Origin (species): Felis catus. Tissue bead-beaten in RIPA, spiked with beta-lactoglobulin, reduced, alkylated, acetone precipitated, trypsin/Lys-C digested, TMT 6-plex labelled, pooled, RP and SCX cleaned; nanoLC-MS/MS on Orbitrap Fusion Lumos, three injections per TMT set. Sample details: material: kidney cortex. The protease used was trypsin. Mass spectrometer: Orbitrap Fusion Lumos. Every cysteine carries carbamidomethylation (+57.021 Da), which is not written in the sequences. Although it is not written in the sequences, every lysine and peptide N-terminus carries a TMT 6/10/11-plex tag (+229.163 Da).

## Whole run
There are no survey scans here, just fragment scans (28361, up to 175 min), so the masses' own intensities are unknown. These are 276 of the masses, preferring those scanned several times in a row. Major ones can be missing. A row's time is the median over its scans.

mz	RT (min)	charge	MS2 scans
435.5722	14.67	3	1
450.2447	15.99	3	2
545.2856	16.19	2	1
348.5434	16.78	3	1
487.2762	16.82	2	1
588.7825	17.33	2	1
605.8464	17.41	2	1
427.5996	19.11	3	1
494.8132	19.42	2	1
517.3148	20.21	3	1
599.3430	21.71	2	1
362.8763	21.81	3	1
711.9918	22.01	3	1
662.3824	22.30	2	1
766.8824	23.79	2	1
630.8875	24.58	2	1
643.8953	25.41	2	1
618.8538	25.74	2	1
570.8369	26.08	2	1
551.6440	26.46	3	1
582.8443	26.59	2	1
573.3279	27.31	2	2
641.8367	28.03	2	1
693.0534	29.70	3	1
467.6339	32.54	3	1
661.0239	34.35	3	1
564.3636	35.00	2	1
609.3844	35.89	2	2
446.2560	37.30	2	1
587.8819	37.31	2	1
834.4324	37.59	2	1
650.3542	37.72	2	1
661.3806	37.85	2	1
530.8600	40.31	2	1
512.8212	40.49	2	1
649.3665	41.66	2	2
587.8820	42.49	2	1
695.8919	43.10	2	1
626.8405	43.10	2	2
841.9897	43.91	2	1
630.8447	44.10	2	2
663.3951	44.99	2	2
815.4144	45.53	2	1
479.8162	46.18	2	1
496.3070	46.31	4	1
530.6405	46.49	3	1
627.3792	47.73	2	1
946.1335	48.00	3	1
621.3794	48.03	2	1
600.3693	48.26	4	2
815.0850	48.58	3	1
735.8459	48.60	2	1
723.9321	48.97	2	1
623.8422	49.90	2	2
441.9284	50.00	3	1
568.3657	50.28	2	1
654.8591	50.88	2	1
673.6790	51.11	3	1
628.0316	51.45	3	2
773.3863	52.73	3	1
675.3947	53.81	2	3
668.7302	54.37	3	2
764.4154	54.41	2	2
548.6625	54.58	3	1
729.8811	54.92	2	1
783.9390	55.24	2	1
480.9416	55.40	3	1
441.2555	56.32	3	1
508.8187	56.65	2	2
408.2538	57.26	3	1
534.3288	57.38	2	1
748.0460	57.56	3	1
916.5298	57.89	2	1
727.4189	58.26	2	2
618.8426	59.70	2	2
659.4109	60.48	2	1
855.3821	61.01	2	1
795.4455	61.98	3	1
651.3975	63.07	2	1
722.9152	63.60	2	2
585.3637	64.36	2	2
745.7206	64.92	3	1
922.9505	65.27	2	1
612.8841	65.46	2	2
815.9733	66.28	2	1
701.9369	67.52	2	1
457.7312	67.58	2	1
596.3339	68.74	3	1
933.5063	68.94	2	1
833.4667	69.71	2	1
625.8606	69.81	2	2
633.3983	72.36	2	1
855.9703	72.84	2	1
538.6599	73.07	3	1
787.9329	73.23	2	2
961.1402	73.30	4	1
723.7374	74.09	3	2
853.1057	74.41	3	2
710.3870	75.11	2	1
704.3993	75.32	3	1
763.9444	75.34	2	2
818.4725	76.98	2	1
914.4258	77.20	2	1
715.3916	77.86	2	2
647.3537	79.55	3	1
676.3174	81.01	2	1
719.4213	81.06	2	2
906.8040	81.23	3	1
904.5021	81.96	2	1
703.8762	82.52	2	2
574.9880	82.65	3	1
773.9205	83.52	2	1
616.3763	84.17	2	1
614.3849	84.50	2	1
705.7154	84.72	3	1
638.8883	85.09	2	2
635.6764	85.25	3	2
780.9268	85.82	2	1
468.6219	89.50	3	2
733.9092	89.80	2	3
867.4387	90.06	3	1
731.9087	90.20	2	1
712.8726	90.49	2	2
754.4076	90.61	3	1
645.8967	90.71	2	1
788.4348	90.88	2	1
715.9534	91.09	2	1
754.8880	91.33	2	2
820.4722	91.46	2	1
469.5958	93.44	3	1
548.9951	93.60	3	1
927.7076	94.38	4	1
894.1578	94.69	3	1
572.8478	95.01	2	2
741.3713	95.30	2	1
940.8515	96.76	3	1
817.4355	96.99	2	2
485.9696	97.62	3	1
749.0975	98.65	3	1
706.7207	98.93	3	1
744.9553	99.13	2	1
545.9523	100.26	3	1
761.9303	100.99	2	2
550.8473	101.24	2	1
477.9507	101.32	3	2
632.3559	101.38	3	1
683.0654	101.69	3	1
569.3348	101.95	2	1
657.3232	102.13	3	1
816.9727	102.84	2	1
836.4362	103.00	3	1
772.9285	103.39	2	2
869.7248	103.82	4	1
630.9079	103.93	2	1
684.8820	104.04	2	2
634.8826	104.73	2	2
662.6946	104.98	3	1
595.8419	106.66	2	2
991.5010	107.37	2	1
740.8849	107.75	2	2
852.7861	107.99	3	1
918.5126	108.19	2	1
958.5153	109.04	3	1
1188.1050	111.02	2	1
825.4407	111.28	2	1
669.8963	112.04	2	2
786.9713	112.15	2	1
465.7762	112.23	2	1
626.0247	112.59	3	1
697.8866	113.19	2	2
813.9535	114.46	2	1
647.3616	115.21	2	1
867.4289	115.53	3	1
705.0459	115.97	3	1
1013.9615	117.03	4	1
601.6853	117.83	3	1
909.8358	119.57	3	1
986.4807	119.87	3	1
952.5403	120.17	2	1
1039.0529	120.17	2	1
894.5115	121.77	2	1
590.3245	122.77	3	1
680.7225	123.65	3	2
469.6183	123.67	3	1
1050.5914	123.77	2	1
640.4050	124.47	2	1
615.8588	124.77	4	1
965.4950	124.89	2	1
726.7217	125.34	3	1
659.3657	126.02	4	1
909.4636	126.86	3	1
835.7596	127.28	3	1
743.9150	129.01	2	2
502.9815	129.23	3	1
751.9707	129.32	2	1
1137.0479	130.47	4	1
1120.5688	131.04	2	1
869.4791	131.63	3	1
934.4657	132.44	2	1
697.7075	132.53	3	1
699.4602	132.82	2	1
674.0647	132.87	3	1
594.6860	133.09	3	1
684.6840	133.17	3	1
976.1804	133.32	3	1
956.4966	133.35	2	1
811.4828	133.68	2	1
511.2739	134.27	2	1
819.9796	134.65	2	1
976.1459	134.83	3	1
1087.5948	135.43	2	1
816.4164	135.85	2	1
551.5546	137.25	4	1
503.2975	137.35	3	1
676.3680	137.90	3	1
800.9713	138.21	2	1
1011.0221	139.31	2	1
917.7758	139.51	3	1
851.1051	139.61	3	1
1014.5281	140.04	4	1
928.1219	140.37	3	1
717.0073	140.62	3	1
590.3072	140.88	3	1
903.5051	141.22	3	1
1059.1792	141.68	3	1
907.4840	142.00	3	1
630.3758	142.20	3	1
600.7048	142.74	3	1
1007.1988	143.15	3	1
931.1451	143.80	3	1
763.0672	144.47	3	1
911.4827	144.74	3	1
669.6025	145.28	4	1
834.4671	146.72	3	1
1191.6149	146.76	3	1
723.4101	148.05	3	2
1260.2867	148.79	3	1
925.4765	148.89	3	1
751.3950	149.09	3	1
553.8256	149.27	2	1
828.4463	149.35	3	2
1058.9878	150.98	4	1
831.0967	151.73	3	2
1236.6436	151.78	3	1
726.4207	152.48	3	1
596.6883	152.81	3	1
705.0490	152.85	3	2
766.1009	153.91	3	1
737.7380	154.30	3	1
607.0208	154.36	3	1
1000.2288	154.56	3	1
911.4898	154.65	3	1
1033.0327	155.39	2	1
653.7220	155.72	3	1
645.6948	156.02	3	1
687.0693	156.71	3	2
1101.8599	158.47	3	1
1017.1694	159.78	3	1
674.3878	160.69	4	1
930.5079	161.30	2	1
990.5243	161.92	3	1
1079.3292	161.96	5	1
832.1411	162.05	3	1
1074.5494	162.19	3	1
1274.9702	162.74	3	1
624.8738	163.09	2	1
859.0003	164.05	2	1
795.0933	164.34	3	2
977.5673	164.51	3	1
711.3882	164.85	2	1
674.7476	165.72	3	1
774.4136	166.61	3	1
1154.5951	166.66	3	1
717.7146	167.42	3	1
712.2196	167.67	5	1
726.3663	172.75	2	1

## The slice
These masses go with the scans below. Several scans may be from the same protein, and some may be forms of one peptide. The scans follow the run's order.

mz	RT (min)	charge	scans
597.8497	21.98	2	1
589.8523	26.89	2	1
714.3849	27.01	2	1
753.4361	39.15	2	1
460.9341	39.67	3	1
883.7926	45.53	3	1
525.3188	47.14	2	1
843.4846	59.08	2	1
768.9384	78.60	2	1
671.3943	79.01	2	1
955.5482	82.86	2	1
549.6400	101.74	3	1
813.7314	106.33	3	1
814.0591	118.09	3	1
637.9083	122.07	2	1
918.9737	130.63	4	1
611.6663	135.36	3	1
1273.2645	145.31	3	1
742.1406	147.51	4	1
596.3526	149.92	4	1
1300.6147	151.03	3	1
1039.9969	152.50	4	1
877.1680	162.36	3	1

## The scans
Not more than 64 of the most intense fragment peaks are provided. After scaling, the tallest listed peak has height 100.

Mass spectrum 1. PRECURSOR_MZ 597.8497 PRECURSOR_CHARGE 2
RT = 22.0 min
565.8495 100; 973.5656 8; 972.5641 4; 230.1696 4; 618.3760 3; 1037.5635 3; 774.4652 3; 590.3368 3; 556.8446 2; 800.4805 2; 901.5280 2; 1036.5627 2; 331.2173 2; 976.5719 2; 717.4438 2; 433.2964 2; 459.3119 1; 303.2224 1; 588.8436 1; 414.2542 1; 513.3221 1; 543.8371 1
Assignment: TM(ox)VGQGK 0.90
Ions assigned: 565.8495: precursor-64(2+) | 230.1696: intact tag | 618.3760: y4 | 800.4805: y6-64 | 331.2173: b1 | 717.4438: y5 | 433.2964: y2 | 303.2224: a1 | 588.8436: precursor-18(2+) | 414.2542: b2-64 | 513.3221: b3-64

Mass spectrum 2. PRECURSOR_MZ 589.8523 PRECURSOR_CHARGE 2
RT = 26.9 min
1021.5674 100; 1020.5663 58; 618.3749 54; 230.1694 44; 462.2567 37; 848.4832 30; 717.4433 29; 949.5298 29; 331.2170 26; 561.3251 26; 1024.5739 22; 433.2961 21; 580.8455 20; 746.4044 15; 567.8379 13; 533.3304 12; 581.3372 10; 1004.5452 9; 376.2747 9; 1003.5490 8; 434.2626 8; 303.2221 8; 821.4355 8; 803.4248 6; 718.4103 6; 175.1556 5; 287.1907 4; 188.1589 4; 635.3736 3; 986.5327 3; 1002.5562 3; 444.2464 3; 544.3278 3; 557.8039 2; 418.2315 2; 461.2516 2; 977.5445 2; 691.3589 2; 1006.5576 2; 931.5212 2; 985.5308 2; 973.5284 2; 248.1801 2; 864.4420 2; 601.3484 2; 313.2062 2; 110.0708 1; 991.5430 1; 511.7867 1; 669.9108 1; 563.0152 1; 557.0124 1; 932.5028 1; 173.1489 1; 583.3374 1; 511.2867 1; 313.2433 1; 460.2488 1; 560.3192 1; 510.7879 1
Compared with scan 1, the neutral mass is about 15.99 Da lighter. The peaks in common include scan 1's b1, y2, y4 and y5.
Assignment: TMVGQGK 0.99
Ions assigned: 618.3749: y4 | 230.1694: intact tag | 462.2567: b2 | 848.4832: y6 | 717.4433: y5 | 331.2170: b1 | 561.3251: b3 | 433.2961: y2 | 580.8455: precursor-18(2+) | 746.4044: b5 | 533.3304: a3 | 581.3372: precursor-17(2+) | 376.2747: y1 | 434.2626: a2 | 303.2221: a1 | 803.4248: b6 | 718.4103: a5 | 444.2464: b2-18 | 544.3278: y3-17 | 601.3484: y4-17

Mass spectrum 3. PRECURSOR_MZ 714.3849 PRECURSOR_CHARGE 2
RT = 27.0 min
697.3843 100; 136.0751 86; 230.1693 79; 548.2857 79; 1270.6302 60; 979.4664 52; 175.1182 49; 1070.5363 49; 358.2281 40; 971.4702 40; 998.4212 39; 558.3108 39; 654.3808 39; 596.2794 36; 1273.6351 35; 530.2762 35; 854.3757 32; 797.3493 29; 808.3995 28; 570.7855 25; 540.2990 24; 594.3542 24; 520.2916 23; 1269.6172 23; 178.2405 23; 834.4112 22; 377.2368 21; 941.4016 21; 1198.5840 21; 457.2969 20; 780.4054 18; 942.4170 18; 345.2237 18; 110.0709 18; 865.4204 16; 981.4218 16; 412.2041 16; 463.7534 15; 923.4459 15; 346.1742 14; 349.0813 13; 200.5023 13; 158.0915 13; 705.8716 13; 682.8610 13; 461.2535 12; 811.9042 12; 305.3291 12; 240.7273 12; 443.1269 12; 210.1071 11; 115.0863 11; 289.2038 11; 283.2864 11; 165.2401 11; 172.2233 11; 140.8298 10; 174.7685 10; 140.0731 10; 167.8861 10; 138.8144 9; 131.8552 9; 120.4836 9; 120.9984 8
Assignment: QVHSCLEGLR 0.99
Ions assigned: 230.1693: intact tag | 175.1182: y1 | 1070.5363: y9 | 358.2281: b1 | 971.4702: y8 | 570.7855: b8(2+) | 594.3542: b3 | 834.4112: y7 | 457.2969: b2 | 345.2237: y3 | 110.0709: immonium H | 412.2041: b5-18(2+) | 158.0915: y1-17 | 705.8716: precursor-17(2+)

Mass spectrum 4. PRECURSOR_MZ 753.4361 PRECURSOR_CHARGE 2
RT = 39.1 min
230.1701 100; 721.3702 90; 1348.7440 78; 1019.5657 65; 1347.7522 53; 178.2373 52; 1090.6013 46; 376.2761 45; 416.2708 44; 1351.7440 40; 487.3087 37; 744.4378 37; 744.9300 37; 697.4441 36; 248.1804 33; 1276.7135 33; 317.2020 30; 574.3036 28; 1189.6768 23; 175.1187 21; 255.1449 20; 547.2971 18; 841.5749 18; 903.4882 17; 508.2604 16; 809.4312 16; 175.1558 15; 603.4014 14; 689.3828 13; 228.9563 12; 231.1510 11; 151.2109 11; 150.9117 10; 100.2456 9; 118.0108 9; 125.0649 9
Assignment: SVAPLPQQPSPR 0.90
Ions assigned: 230.1701: intact tag | 1019.5657: y9 | 1090.6013: y10 | 416.2708: b2 | 487.3087: b3 | 744.4378: precursor-18(2+) | 744.9300: precursor-17(2+) | 697.4441: b5 | 317.2020: b1 | 1189.6768: y11 | 175.1187: y1 | 255.1449: y2-17 | 809.4312: y7

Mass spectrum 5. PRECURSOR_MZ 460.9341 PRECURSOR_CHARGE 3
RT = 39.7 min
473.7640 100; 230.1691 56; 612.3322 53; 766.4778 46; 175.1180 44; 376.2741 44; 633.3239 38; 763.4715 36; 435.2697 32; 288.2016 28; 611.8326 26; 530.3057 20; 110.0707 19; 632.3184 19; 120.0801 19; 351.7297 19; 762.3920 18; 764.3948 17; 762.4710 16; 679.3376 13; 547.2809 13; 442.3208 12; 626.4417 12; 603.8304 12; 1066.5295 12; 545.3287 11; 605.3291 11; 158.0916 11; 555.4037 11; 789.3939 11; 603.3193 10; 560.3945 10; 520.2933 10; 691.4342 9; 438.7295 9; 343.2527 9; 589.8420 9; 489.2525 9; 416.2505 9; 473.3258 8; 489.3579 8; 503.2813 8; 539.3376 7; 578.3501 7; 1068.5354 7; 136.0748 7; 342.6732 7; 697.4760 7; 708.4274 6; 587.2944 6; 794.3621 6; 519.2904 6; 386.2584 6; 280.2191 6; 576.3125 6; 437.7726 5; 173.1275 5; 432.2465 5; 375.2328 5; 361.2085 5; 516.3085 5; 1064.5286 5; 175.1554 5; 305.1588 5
Assignment: not identified

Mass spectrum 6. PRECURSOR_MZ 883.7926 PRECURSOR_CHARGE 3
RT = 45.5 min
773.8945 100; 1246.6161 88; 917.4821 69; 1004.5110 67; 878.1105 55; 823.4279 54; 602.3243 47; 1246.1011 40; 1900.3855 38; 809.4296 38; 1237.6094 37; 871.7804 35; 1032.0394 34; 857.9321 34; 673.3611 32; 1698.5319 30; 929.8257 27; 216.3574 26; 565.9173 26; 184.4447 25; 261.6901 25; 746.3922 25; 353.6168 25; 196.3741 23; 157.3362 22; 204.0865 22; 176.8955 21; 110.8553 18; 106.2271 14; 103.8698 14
Assignment: NAGDKENSGTNVSPFAPGVSSR 0.90
Ions assigned: 773.8945: b11(2+) | 917.4821: y9 | 1004.5110: y10 | 878.1105: precursor-17(3+) | 823.4279: b12(2+) | 602.3243: y6 | 1032.0394: y18(2+) | 857.9321: b13-18(2+) | 673.3611: y7

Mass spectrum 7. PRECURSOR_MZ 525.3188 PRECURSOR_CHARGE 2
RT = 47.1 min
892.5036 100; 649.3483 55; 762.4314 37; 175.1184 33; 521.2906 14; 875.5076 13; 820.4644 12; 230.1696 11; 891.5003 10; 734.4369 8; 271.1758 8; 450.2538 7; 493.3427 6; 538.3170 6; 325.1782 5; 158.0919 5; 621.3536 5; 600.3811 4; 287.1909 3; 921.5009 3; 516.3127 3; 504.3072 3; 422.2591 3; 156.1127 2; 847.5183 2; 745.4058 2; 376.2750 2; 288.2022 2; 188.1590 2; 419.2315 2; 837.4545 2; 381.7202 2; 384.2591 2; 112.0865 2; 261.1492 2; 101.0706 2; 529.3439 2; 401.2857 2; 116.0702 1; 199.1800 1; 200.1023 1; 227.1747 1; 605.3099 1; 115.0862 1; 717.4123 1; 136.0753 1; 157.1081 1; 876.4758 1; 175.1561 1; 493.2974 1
Assignment: GYAQILR 0.99
Ions assigned: 649.3483: b4 | 762.4314: b5 | 175.1184: y1 | 521.2906: b3 | 875.5076: b6 | 230.1696: intact tag | 734.4369: a5 | 271.1758: y2-17 | 450.2538: b2 | 158.0919: y1-17 | 621.3536: a4 | 600.3811: y5 | 287.1909: b1 | 516.3127: precursor-18(2+) | 422.2591: a2 | 847.5183: a6 | 745.4058: b5-17 | 288.2022: y2 | 384.2591: y3-17 | 112.0865: immonium R-17 | 101.0706: immonium Q | 529.3439: y4 | 401.2857: y3 | 199.1800: IL-28 internal | 200.1023: AQ internal | 227.1747: IL internal | 136.0753: immonium Y | 157.1081: y1-18 | 493.2974: a3

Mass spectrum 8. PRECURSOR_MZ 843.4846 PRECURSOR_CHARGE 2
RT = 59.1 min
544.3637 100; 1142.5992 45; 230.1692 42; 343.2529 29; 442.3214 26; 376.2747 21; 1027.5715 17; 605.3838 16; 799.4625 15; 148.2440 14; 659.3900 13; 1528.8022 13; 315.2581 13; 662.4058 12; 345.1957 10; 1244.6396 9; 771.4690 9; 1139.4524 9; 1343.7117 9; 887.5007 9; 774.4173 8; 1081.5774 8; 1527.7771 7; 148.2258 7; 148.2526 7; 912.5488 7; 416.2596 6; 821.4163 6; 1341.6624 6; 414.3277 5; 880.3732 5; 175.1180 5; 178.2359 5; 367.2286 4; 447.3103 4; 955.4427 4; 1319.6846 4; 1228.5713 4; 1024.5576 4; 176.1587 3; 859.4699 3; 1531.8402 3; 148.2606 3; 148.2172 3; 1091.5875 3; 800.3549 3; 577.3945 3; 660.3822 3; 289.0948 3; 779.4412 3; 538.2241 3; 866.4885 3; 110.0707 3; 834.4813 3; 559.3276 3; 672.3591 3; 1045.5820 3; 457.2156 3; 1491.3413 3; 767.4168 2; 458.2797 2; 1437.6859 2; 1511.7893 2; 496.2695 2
Assignment: IVYGHLDDPAK 0.99
Ions assigned: 544.3637: y3 | 1142.5992: b8 | 230.1692: intact tag | 343.2529: b1 | 442.3214: b2 | 376.2747: y1 | 1027.5715: b7 | 605.3838: b3 | 799.4625: b5 | 659.3900: y4 | 315.2581: a1 | 662.4058: b4 | 1244.6396: y9 | 771.4690: a5 | 1343.7117: y10 | 887.5007: y6 | 774.4173: y5 | 1081.5774: y8 | 912.5488: b6 | 414.3277: a2 | 447.3103: y2 | 1024.5576: y7 | 577.3945: a3 | 660.3822: y4 isotope | 110.0707: immonium H | 834.4813: precursor-18(2+) | 672.3591: y10(2+) | 457.2156: VYGH internal

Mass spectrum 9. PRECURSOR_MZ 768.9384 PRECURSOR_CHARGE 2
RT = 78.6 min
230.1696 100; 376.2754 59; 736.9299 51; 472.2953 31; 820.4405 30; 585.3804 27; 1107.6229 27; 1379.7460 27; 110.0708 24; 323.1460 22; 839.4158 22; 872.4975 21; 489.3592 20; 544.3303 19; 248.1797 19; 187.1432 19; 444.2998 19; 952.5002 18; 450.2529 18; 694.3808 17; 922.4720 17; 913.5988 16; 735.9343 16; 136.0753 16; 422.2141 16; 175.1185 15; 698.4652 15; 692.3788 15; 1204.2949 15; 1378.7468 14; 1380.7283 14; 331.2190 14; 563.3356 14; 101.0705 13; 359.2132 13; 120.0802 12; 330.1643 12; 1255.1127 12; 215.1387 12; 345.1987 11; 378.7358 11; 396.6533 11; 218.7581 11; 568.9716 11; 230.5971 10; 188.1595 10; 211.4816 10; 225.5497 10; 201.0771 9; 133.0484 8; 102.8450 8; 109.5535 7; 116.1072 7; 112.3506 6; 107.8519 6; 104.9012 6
Assignment: ELILSSCEK 0.99
Ions assigned: 230.1696: intact tag | 376.2754: y1 | 472.2953: b2 | 585.3804: b3 | 839.4158: y5 | 444.2998: a2 | 952.5002: y6 | 698.4652: b4 | 331.2190: a1 | 359.2132: b1

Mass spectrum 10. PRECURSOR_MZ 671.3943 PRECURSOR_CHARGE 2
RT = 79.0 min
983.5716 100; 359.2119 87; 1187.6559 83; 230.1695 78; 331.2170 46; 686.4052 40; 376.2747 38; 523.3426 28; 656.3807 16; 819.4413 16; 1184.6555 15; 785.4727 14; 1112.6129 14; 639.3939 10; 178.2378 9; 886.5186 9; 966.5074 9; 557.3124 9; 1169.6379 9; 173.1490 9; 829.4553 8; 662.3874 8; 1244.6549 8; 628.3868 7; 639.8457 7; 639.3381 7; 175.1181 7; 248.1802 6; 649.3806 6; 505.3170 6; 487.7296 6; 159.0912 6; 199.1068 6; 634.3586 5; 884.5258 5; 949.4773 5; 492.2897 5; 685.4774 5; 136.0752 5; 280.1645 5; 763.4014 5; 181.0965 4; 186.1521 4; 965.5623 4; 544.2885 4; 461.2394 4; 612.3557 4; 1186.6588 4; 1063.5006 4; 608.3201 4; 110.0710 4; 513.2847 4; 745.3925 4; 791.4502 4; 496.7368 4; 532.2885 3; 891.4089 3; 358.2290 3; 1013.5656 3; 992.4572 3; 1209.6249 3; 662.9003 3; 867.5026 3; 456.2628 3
Assignment: EPTVYFK 0.99
Ions assigned: 983.5716: y6 | 359.2119: b1 | 230.1695: intact tag | 331.2170: a1 | 686.4052: y3 | 376.2747: y1 | 523.3426: y2 | 656.3807: b4 | 819.4413: b5 | 785.4727: y4 | 886.5186: y5 | 966.5074: b6 | 557.3124: b3 | 662.3874: precursor-18(2+) | 628.3868: a4 | 199.1068: PT internal | 492.2897: y6(2+) | 136.0752: immonium Y | 181.0965: PT-18 internal | 965.5623: y6-18 | 461.2394: PTVY internal | 791.4502: a5 | 662.9003: precursor-18(2+) isotope | 456.2628: b2

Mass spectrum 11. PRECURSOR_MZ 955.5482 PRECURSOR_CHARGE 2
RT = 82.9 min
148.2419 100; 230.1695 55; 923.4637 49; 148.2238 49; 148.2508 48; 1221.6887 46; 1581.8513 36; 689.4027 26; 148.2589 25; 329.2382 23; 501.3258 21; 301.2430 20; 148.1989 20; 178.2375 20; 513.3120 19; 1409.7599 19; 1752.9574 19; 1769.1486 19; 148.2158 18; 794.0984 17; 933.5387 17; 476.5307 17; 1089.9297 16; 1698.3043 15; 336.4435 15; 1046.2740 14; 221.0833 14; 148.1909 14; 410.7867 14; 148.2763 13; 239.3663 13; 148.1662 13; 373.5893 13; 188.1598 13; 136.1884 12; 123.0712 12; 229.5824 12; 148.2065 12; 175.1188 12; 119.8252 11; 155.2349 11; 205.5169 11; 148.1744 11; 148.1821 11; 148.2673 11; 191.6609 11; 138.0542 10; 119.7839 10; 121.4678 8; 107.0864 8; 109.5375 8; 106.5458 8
Assignment: VTASTPTAQTPIPLQR 0.90
Ions assigned: 230.1695: intact tag | 1221.6887: y11 | 1581.8513: y15 | 689.4027: b5 | 329.2382: b1 | 501.3258: b3 | 301.2430: a1 | 513.3120: y4 | 1409.7599: y13 | 175.1188: y1

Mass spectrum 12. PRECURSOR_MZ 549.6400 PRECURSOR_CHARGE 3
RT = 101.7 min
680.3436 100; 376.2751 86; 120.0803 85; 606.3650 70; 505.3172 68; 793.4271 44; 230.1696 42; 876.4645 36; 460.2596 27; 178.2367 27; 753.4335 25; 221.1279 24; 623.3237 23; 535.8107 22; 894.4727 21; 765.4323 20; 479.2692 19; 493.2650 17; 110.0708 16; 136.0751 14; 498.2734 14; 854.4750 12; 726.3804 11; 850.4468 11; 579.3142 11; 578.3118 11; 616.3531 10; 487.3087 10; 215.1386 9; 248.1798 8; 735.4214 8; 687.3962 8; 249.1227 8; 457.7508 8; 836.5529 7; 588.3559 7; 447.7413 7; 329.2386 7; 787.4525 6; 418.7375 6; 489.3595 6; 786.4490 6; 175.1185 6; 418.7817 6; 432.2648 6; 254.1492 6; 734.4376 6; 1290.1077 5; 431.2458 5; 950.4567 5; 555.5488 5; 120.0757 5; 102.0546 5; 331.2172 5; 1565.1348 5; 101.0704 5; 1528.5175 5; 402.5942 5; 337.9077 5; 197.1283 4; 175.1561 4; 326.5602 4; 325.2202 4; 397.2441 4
Assignment: TEYGLTFTEK 0.99
Ions assigned: 680.3436: b4 | 376.2751: y1 | 120.0803: immonium F | 606.3650: y3 | 505.3172: y2 | 793.4271: b5 | 230.1696: intact tag | 876.4645: b6-18 | 460.2596: b2 | 753.4335: y4 | 221.1279: TF-28 internal | 623.3237: b3 | 894.4727: b6 | 765.4323: a5 | 136.0751: immonium Y | 854.4750: y5 | 487.3087: y2-18 | 215.1386: LT internal | 735.4214: y4-18 | 249.1227: TF internal | 588.3559: y3-18 | 418.7375: y5-18(2+) | 432.2648: a2 | 102.0546: immonium E | 331.2172: b1 | 197.1283: LT-18 internal

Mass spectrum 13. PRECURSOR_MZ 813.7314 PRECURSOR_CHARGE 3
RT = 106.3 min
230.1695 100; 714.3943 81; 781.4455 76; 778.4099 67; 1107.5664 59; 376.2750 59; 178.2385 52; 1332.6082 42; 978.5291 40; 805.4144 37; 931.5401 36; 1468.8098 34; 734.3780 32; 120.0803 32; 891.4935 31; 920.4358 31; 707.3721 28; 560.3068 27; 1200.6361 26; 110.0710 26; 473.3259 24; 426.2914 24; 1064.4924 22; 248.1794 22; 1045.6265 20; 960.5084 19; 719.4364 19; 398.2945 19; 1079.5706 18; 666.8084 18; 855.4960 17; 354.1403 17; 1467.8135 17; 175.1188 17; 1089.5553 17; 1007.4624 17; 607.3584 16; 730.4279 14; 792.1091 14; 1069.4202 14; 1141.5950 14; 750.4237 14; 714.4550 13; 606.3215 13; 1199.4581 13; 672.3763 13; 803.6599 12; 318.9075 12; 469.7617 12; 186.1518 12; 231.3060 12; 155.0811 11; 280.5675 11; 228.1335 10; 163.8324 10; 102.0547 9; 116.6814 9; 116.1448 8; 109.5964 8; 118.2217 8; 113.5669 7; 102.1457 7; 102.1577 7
Assignment: IGCFALSEPGNGSDAGAASTTAR 0.99
Ions assigned: 230.1695: intact tag | 778.4099: b5 | 1107.5664: b8 | 1332.6082: y15 | 978.5291: b7 | 805.4144: y9 | 734.3780: y8 | 120.0803: immonium F | 891.4935: b6 | 920.4358: y10 | 707.3721: b4 | 560.3068: b3 | 1064.4924: y12 | 960.5084: b7-18 | 1079.5706: a8 | 666.8084: y15(2+) | 175.1188: y1 | 1089.5553: b8-18 | 750.4237: a5 | 606.3215: y6 | 102.0547: immonium E

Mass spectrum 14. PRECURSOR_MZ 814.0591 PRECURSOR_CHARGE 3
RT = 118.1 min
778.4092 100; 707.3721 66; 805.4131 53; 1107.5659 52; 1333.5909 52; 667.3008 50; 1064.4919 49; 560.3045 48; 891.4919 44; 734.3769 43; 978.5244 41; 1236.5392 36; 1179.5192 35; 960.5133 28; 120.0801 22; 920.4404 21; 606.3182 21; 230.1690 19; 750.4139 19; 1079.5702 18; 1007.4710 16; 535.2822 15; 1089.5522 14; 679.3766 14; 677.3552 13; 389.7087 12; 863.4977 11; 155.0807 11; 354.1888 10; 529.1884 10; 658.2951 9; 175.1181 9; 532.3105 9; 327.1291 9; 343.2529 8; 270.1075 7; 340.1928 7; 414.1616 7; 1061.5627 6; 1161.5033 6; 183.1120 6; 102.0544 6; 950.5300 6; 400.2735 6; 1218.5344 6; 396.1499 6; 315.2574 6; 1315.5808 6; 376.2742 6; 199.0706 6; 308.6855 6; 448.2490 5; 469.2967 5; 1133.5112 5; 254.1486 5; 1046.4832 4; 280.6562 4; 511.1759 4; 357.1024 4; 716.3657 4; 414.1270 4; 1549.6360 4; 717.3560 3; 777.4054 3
Assignment: IGCFALSEPGN(deam)GSDAGAASTTAR 0.40
Ions assigned: 778.4092: b5 | 707.3721: b4 | 805.4131: y9 | 1107.5659: b8 | 1333.5909: y15 | 667.3008: y15(2+) | 1064.4919: y12 | 560.3045: b3 | 891.4919: b6 | 734.3769: y8 | 978.5244: b7 | 1236.5392: y14 | 1179.5192: y13 | 960.5133: b7-18 | 120.0801: immonium F | 920.4404: y10 | 606.3182: y6 | 230.1690: intact tag | 750.4139: a5 | 1079.5702: a8 | 1007.4710: y11 | 535.2822: y5 | 1089.5522: b8-18 | 679.3766: a4 | 677.3552: y7 | 863.4977: a6 | 155.0807: PG internal | 529.1884: PGN(deam)GSD internal | 658.2951: y15-18(2+) | 175.1181: y1 | 532.3105: a3 | 327.1291: PGN(deam)G internal | 343.2529: b1 | 270.1075: PGN(deam) internal | 414.1616: PGN(deam)GS internal | 1161.5033: y13-18 | 102.0544: immonium E | 950.5300: a7 | 400.2735: b2 | 1218.5344: y14-18 | 315.2574: a1 | 1315.5808: y15-18 | 448.2490: y4 | 1046.4832: y12-18 | 716.3657: y8-18 | 717.3560: y8-17

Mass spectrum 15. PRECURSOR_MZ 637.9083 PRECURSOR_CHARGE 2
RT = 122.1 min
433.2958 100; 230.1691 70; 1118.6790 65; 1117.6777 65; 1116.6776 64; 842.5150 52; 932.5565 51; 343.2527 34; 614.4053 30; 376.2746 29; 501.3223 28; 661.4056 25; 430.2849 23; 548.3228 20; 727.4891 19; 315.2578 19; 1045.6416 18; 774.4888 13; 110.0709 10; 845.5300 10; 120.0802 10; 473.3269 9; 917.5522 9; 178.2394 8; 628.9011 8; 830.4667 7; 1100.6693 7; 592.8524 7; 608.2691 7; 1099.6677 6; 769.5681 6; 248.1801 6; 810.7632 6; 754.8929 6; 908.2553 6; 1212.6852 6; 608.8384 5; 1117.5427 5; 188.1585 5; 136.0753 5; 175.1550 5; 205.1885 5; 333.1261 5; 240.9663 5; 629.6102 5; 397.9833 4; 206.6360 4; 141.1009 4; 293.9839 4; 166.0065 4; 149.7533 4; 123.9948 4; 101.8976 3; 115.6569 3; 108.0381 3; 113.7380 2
Assignment: LSALLDGK 0.80 / LSALIDGK 0.15
The sequence fits with Ile and with Leu.
Ions assigned (best match): 433.2958: y2 | 230.1691: intact tag | 842.5150: b6 | 932.5565: y7 | 343.2527: b1 | 614.4053: b4 | 376.2746: y1 | 501.3223: b3 | 661.4056: y4 | 430.2849: b2 | 548.3228: y3 | 727.4891: b5 | 315.2578: a1 | 774.4888: y5 | 845.5300: y6 | 473.3269: a3 | 628.9011: precursor-18(2+)

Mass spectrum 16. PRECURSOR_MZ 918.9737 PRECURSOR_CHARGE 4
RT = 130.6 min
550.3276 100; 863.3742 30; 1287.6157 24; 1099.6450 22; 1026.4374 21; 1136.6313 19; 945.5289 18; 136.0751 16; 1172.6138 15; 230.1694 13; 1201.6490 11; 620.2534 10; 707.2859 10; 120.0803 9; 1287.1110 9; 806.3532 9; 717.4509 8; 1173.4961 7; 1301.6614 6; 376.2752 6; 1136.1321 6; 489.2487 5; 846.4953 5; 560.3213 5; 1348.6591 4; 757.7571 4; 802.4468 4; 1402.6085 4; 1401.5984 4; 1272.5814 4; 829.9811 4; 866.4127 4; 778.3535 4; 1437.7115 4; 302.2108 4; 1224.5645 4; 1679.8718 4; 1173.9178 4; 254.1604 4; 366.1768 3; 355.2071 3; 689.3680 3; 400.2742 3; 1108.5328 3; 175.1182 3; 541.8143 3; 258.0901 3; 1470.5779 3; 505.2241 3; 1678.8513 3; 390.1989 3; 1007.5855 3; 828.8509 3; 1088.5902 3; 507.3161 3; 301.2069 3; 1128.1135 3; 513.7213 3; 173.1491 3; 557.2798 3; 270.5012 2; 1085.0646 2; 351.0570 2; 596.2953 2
Assignment: CDDSVGYFVEPCIIESKDPREPIMK isolated at M+1 0.99
Ions assigned: 550.3276: y7(2+) | 863.3742: b6 | 1287.6157: b18(2+) isotope | 1099.6450: y7 | 1026.4374: b7 | 1136.6313: y15(2+) isotope | 136.0751: immonium Y | 230.1694: intact tag | 620.2534: b3 | 707.2859: b4 | 120.0803: immonium F | 1287.1110: b18(2+) | 806.3532: b5 | 717.4509: y4 | 1173.4961: b8 | 376.2752: y1 | 1136.1321: y15(2+) | 846.4953: y5 | 560.3213: SKD internal | 757.7571: y15(3+) | 1402.6085: b10 isotope | 1401.5984: b10 | 1272.5814: b9 | 829.9811: y10(2+) | 778.3535: a5 | 254.1604: y2(2+) | 689.3680: ESKD internal | 541.8143: y7-17(2+) | 258.0901: PC internal | 505.2241: b2 | 390.1989: b1 | 1007.5855: y13(2+) | 507.3161: y2

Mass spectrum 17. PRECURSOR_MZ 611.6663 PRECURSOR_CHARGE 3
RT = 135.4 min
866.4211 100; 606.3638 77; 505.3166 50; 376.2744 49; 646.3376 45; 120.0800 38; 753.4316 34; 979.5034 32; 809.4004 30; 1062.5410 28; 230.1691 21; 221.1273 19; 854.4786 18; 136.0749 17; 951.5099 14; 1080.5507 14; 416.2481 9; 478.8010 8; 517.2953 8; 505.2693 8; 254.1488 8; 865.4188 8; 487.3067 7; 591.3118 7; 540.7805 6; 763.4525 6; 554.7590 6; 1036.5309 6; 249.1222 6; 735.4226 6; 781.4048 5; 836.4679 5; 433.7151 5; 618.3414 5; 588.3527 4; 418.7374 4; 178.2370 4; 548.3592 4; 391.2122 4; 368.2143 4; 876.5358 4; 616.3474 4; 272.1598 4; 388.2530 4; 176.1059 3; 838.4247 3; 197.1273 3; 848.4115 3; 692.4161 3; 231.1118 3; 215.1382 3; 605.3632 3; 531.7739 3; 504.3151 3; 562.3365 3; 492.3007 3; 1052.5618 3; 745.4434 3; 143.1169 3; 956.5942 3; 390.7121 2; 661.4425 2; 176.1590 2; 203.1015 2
Compared with scan 12, this peptide measures about 186.08 Da heavier. Recurring here: scan 12's y1, y2, y3, y4 and y5. Shifted by that mass: scan 12's b1 to 517.2953 (b2 here), b2 to 646.3376 (b3 here), b3 to 809.4004 (b4 here), b4 to 866.4211 (b5 here), b5 to 979.5034 (b6 here).
Assignment: WTEYGLTFTEK 0.99
Ions assigned: 866.4211: b5 | 606.3638: y3 | 505.3166: y2 | 376.2744: y1 | 646.3376: b3 | 120.0800: immonium F | 753.4316: y4 | 979.5034: b6 | 809.4004: b4 | 1062.5410: b7-18 | 230.1691: intact tag | 221.1273: TF-28 internal | 854.4786: y5 | 136.0749: immonium Y | 951.5099: a6 | 1080.5507: b7 | 416.2481: b1 | 517.2953: b2 | 254.1488: GLT-18 internal | 487.3067: y2-18 | 249.1222: TF internal | 735.4226: y4-18 | 781.4048: a4 | 836.4679: y5-18 | 618.3414: a3 | 588.3527: y3-18 | 418.7374: y5-18(2+) | 368.2143: y4-18(2+) | 272.1598: GLT internal | 388.2530: a1 | 838.4247: a5 | 197.1273: LT-18 internal | 848.4115: b5-18 | 231.1118: TF-18 internal | 215.1382: LT internal | 1052.5618: a7

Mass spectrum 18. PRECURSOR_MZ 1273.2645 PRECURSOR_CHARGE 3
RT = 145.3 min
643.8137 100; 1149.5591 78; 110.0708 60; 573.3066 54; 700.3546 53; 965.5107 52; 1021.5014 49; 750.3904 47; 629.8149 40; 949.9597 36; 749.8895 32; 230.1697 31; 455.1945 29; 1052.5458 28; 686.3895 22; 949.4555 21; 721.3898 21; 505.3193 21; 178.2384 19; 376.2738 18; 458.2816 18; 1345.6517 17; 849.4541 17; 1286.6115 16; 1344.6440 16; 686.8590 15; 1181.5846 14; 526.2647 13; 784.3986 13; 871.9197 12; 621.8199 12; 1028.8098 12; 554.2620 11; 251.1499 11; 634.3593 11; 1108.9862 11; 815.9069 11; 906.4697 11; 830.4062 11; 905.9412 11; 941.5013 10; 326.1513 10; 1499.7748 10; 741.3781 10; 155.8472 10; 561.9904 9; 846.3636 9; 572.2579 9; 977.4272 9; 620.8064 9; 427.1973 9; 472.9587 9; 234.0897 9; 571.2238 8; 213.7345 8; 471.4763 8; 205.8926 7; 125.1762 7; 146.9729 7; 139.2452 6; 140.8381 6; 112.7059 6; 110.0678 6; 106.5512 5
Assignment: IDDIYGDQHLVCTCPPMEVYESPFSEEK isolated at M+1 0.90
Ions assigned: 643.8137: b9(2+) | 1149.5591: b8 | 110.0708: immonium H | 573.3066: b3 | 700.3546: b10(2+) | 965.5107: y6 | 1021.5014: b7 | 750.3904: b11(2+) isotope | 949.9597: y14(2+) isotope | 749.8895: b11(2+) | 230.1697: intact tag | 455.1945: PPME internal | 1052.5458: y7 | 686.3895: b4 | 949.4555: y14(2+) | 721.3898: y4 | 505.3193: y2 | 376.2738: y1 | 458.2816: b2 | 1345.6517: y9 isotope | 849.4541: b5 | 1286.6115: b9 | 1344.6440: y9 | 1181.5846: y8 | 871.9197: b13-17(2+) | 554.2620: PPMEV internal | 251.1499: HL internal | 634.3593: y3 | 906.4697: b6 | 326.1513: PPM internal | 741.3781: b11-17(2+)

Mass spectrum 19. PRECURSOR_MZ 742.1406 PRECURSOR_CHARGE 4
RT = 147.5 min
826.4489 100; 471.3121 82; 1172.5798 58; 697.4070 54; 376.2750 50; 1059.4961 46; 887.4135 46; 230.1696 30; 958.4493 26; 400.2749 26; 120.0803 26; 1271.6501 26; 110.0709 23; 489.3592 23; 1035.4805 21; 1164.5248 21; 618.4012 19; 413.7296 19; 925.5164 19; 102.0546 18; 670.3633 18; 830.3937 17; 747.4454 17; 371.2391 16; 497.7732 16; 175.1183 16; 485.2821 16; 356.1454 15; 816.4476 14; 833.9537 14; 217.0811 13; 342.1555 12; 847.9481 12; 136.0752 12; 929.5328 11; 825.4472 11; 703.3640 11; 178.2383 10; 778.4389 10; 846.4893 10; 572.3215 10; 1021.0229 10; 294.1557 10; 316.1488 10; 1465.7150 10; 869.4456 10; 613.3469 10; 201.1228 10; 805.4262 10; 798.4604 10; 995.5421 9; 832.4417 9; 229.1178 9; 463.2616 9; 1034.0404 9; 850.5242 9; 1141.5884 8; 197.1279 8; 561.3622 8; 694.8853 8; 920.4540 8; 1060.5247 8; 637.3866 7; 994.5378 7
Assignment: AVAPEEVSEVIFGHVLTAGCGQNPVR 0.99
Ions assigned: 826.4489: b6 | 471.3121: b3 | 1172.5798: y11 | 697.4070: b5 | 1059.4961: y10 | 887.4135: y8 | 230.1696: intact tag | 958.4493: y9 | 400.2749: b2 | 120.0803: immonium F | 1271.6501: y12 | 110.0709: immonium H | 925.5164: b7 | 102.0546: immonium E | 670.3633: y6 | 830.3937: y7 | 371.2391: y3 | 175.1183: y1 | 485.2821: y4 | 356.1454: PEE internal | 217.0811: SE internal | 342.1555: FGH internal | 847.9481: b14(2+) | 1021.0229: y19(2+) | 294.1557: GHV internal | 316.1488: EVS internal | 1465.7150: y14 | 613.3469: y5 | 201.1228: EV-28 internal | 798.4604: a6 | 995.5421: b17-18(2+) | 229.1178: EV internal | 1141.5884: b9 | 197.1279: PV internal | 994.5378: b8-18

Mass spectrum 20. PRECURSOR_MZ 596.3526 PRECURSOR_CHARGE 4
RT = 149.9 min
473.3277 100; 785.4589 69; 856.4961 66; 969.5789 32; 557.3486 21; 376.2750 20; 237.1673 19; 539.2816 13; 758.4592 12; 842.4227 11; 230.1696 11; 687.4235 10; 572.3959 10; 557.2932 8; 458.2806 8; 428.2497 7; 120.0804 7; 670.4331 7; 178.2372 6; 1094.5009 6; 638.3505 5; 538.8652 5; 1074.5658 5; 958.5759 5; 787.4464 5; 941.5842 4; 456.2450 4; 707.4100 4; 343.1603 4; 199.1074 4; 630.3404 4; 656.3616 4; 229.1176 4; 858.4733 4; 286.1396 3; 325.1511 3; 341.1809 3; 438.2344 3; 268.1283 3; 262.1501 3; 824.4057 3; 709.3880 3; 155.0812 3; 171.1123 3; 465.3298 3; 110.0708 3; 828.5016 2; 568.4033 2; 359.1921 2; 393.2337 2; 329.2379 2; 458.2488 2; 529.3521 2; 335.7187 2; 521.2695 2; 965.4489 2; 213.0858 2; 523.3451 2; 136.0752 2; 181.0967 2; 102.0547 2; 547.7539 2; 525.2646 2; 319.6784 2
Assignment: VEVLDAIPTSGLTVADVPK 0.99
Ions assigned: 473.3277: y2 | 785.4589: b5 | 856.4961: b6 | 969.5789: b7 | 557.3486: b3 | 376.2750: y1 | 237.1673: y2(2+) | 758.4592: y5 | 230.1696: intact tag | 687.4235: y4 | 572.3959: y3 | 557.2932: PTSGLT internal | 458.2806: b2 | 670.4331: b4 | 958.5759: y7 | 941.5842: a7 | 456.2450: PTSGL internal | 707.4100: y12(2+) | 343.1603: PTSG internal | 199.1074: PT internal | 229.1176: EV internal | 286.1396: PTS internal | 268.1283: PTS-18 internal | 171.1123: GL internal | 828.5016: a6 | 359.1921: TSGL internal | 329.2379: b1 | 529.3521: a3 | 181.0967: PT-18 internal | 102.0547: immonium E

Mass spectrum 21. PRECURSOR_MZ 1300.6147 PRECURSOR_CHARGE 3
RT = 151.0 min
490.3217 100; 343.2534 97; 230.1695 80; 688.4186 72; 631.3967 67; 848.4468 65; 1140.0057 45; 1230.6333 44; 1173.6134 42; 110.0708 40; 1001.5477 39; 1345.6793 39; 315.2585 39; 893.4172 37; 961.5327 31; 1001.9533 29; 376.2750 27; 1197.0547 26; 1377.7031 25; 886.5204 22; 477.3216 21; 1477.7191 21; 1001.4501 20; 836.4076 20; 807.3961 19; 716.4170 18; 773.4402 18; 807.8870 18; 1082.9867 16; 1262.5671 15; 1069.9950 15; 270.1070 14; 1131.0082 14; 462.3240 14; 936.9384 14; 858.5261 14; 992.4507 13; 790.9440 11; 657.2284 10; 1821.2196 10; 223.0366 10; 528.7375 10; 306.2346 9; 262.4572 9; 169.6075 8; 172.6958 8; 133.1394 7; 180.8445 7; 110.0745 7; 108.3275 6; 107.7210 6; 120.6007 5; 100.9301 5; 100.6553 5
Assignment: LFPEGLDQTDMHGDSEYNIMFGPDICGPGTK 0.99
Ions assigned: 490.3217: b2 | 343.2534: b1 | 230.1695: intact tag | 688.4186: y5 | 631.3967: y4 | 848.4468: y6 | 1140.0057: b18(2+) | 1173.6134: y9 | 110.0708: immonium H | 1001.5477: b7 | 1345.6793: b10 | 315.2585: a1 | 893.4172: b14(2+) | 961.5327: y7 | 1001.9533: b16(2+) isotope | 376.2750: y1 | 1377.7031: y11 | 886.5204: b6 | 477.3216: y2 | 1001.4501: b16(2+) | 807.3961: b12(2+) | 716.4170: b4 | 773.4402: b5 | 807.8870: b12(2+) isotope | 1082.9867: b17(2+) | 270.1070: GPD internal | 1131.0082: b18-18(2+) | 462.3240: a2 | 936.9384: b15(2+) | 858.5261: a6 | 992.4507: b16-18(2+)

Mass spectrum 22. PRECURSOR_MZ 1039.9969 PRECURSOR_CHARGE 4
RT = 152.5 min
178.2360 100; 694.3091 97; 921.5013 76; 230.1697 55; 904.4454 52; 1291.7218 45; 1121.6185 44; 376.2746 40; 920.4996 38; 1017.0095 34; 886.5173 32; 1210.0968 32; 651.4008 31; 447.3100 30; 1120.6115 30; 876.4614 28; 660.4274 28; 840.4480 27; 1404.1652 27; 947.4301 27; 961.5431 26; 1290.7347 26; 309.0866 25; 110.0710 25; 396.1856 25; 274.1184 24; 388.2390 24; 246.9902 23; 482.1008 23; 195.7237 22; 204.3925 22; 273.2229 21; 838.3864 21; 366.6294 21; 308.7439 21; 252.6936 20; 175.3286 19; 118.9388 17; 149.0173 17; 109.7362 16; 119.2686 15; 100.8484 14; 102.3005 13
Assignment: MGEM(ox)PLMDSILCDGLTDAFHN(deam)YHMGITAENVAK 0.50 / M(ox)GEMPLMDSILCDGLTDAFHNYHMGITAENVAK isolated at M+1 0.20 / MGEM(ox)PLMDSILCDGLTDAFHNYHMGITAENVAK isolated at M+1 0.15
Ions assigned (best match): 694.3091: b4 | 230.1697: intact tag | 904.4454: b6 | 376.2746: y1 | 1017.0095: y16(2+) | 1210.0968: y20(2+) | 447.3100: y2 | 876.4614: a6 | 660.4274: y4 | 840.4480: b6-64 | 1404.1652: y23(2+) | 961.5431: y7 | 110.0710: immonium H

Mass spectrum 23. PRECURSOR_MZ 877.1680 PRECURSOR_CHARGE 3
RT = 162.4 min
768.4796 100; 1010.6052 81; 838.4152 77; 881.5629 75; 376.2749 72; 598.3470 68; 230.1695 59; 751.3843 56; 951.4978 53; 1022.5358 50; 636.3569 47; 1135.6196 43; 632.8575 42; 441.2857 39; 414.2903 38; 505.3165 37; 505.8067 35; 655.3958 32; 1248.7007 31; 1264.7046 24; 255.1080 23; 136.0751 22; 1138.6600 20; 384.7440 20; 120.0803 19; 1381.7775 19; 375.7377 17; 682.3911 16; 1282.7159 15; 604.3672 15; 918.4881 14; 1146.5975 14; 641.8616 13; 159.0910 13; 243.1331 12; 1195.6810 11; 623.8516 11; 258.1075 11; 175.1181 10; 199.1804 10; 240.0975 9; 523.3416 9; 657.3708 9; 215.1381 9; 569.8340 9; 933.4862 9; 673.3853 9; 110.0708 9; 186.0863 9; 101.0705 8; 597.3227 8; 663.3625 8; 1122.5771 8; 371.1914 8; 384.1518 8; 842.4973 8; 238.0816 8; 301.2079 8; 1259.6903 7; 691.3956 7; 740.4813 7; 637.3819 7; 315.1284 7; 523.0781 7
Assignment: ALPGSLLEQGSVILALSDMEK 0.99
Ions assigned: 768.4796: b6 | 1010.6052: b8 | 838.4152: y5 | 881.5629: b7 | 376.2749: y1 | 230.1695: intact tag | 751.3843: y4 | 951.4978: y6 | 1022.5358: y7 | 636.3569: y3 | 1135.6196: y8 | 414.2903: b2 | 505.3165: y2 | 655.3958: b5 | 1248.7007: y9 | 1264.7046: b11-18 | 1138.6600: b9 | 1381.7775: b12 | 1282.7159: b11 | 243.1331: LE internal | 1195.6810: b10 | 258.1075: EQ internal | 240.0975: EQ-18 internal | 215.1381: LE-28 internal | 933.4862: y6-18 | 186.0863: QG internal | 101.0705: immonium Q | 597.3227: PGSLLE internal | 371.1914: LEQ internal | 301.2079: b1 | 740.4813: a6 | 637.3819: b5-18 | 315.1284: EQG internal

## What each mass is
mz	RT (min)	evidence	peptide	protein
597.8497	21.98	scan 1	TM(ox)VGQGK	ALDH4A1
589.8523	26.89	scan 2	TMVGQGK	ALDH4A1
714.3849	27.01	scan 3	QVHSCLEGLR	CCDC51
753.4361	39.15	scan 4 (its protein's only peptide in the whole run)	SVAPLPQQPSPR	RTKN (rests on one peptide)
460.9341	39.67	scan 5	unlabelled	-
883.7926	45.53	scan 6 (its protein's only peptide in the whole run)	NAGDKENSGTNVSPFAPGVSSR	HEATR5B (rests on one peptide)
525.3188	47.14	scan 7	GYAQILR	ACO2
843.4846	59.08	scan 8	IVYGHLDDPAK	ACO2
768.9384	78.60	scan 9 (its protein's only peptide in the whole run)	ELILSSCEK	BCCIP (rests on one peptide)
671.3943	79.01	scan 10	EPTVYFK	CALR
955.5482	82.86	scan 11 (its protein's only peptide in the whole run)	VTASTPTAQTPIPLQR	MPI (rests on one peptide)
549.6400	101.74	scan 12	TEYGLTFTEK	VDAC2
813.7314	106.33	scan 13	IGCFALSEPGNGSDAGAASTTAR	ACADS
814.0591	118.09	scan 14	IGCFALSEPGN(deam)GSDAGAASTTAR (only a guess)	ACADS, if the peptide is right
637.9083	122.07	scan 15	LSALLDGK (I or L uncertain)	VDAC2
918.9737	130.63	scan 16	CDDSVGYFVEPCIIESKDPREPIMK isolated at M+1	ALDH4A1
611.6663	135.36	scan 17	WTEYGLTFTEK	VDAC2
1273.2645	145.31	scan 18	IDDIYGDQHLVCTCPPMEVYESPFSEEK isolated at M+1	GLDC
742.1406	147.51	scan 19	AVAPEEVSEVIFGHVLTAGCGQNPVR	HMGCLL1
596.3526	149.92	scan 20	VEVLDAIPTSGLTVADVPK	AGPAT2
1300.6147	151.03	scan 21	LFPEGLDQTDMHGDSEYNIMFGPDICGPGTK	CALR
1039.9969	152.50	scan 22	MGEM(ox)PLMDSILCDGLTDAFHN(deam)YHMGITAENVAK (modification uncertain)	HMGCLL1
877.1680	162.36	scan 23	ALPGSLLEQGSVILALSDMEK	CCDC51

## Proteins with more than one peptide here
- Scans 1, 2 and 16: 2 peptides of Multifunctional fusion protein (ALDH4A1, A0ABI7YPM2). These scans cover residues 147-153 and 421-445 of its 607 residues.
- Scans 3 and 23: 2 peptides of Coiled-coil domain containing 51 (CCDC51, A0ABI8ALV5). These scans cover residues 332-341 and 376-396 of its 431 residues.
- Scans 7 and 8: 2 peptides of Aconitate hydratase, mitochondrial (ACO2, A0ABI8ADN6). These scans cover residues 76-86 and 438-444 of its 788 residues.
- Scans 10 and 21: 2 peptides of Calreticulin (CALR, A0ABI8ARZ6). These scans cover residues 18-24 and 112-142 of its 417 residues.
- Scans 12, 15 and 17: 3 peptides of Non-selective voltage-gated ion channel VDAC1 (VDAC2, A0ABI8A0Q6). These scans cover residues 140-150 and 335-342 of its 359 residues.
- Scans 19 and 22: 2 peptides of Acetyl-CoA acetyltransferase 2 (HMGCLL1, A0ABI7Z4M2). These scans cover residues 165-190 and 256-288 of its 516 residues.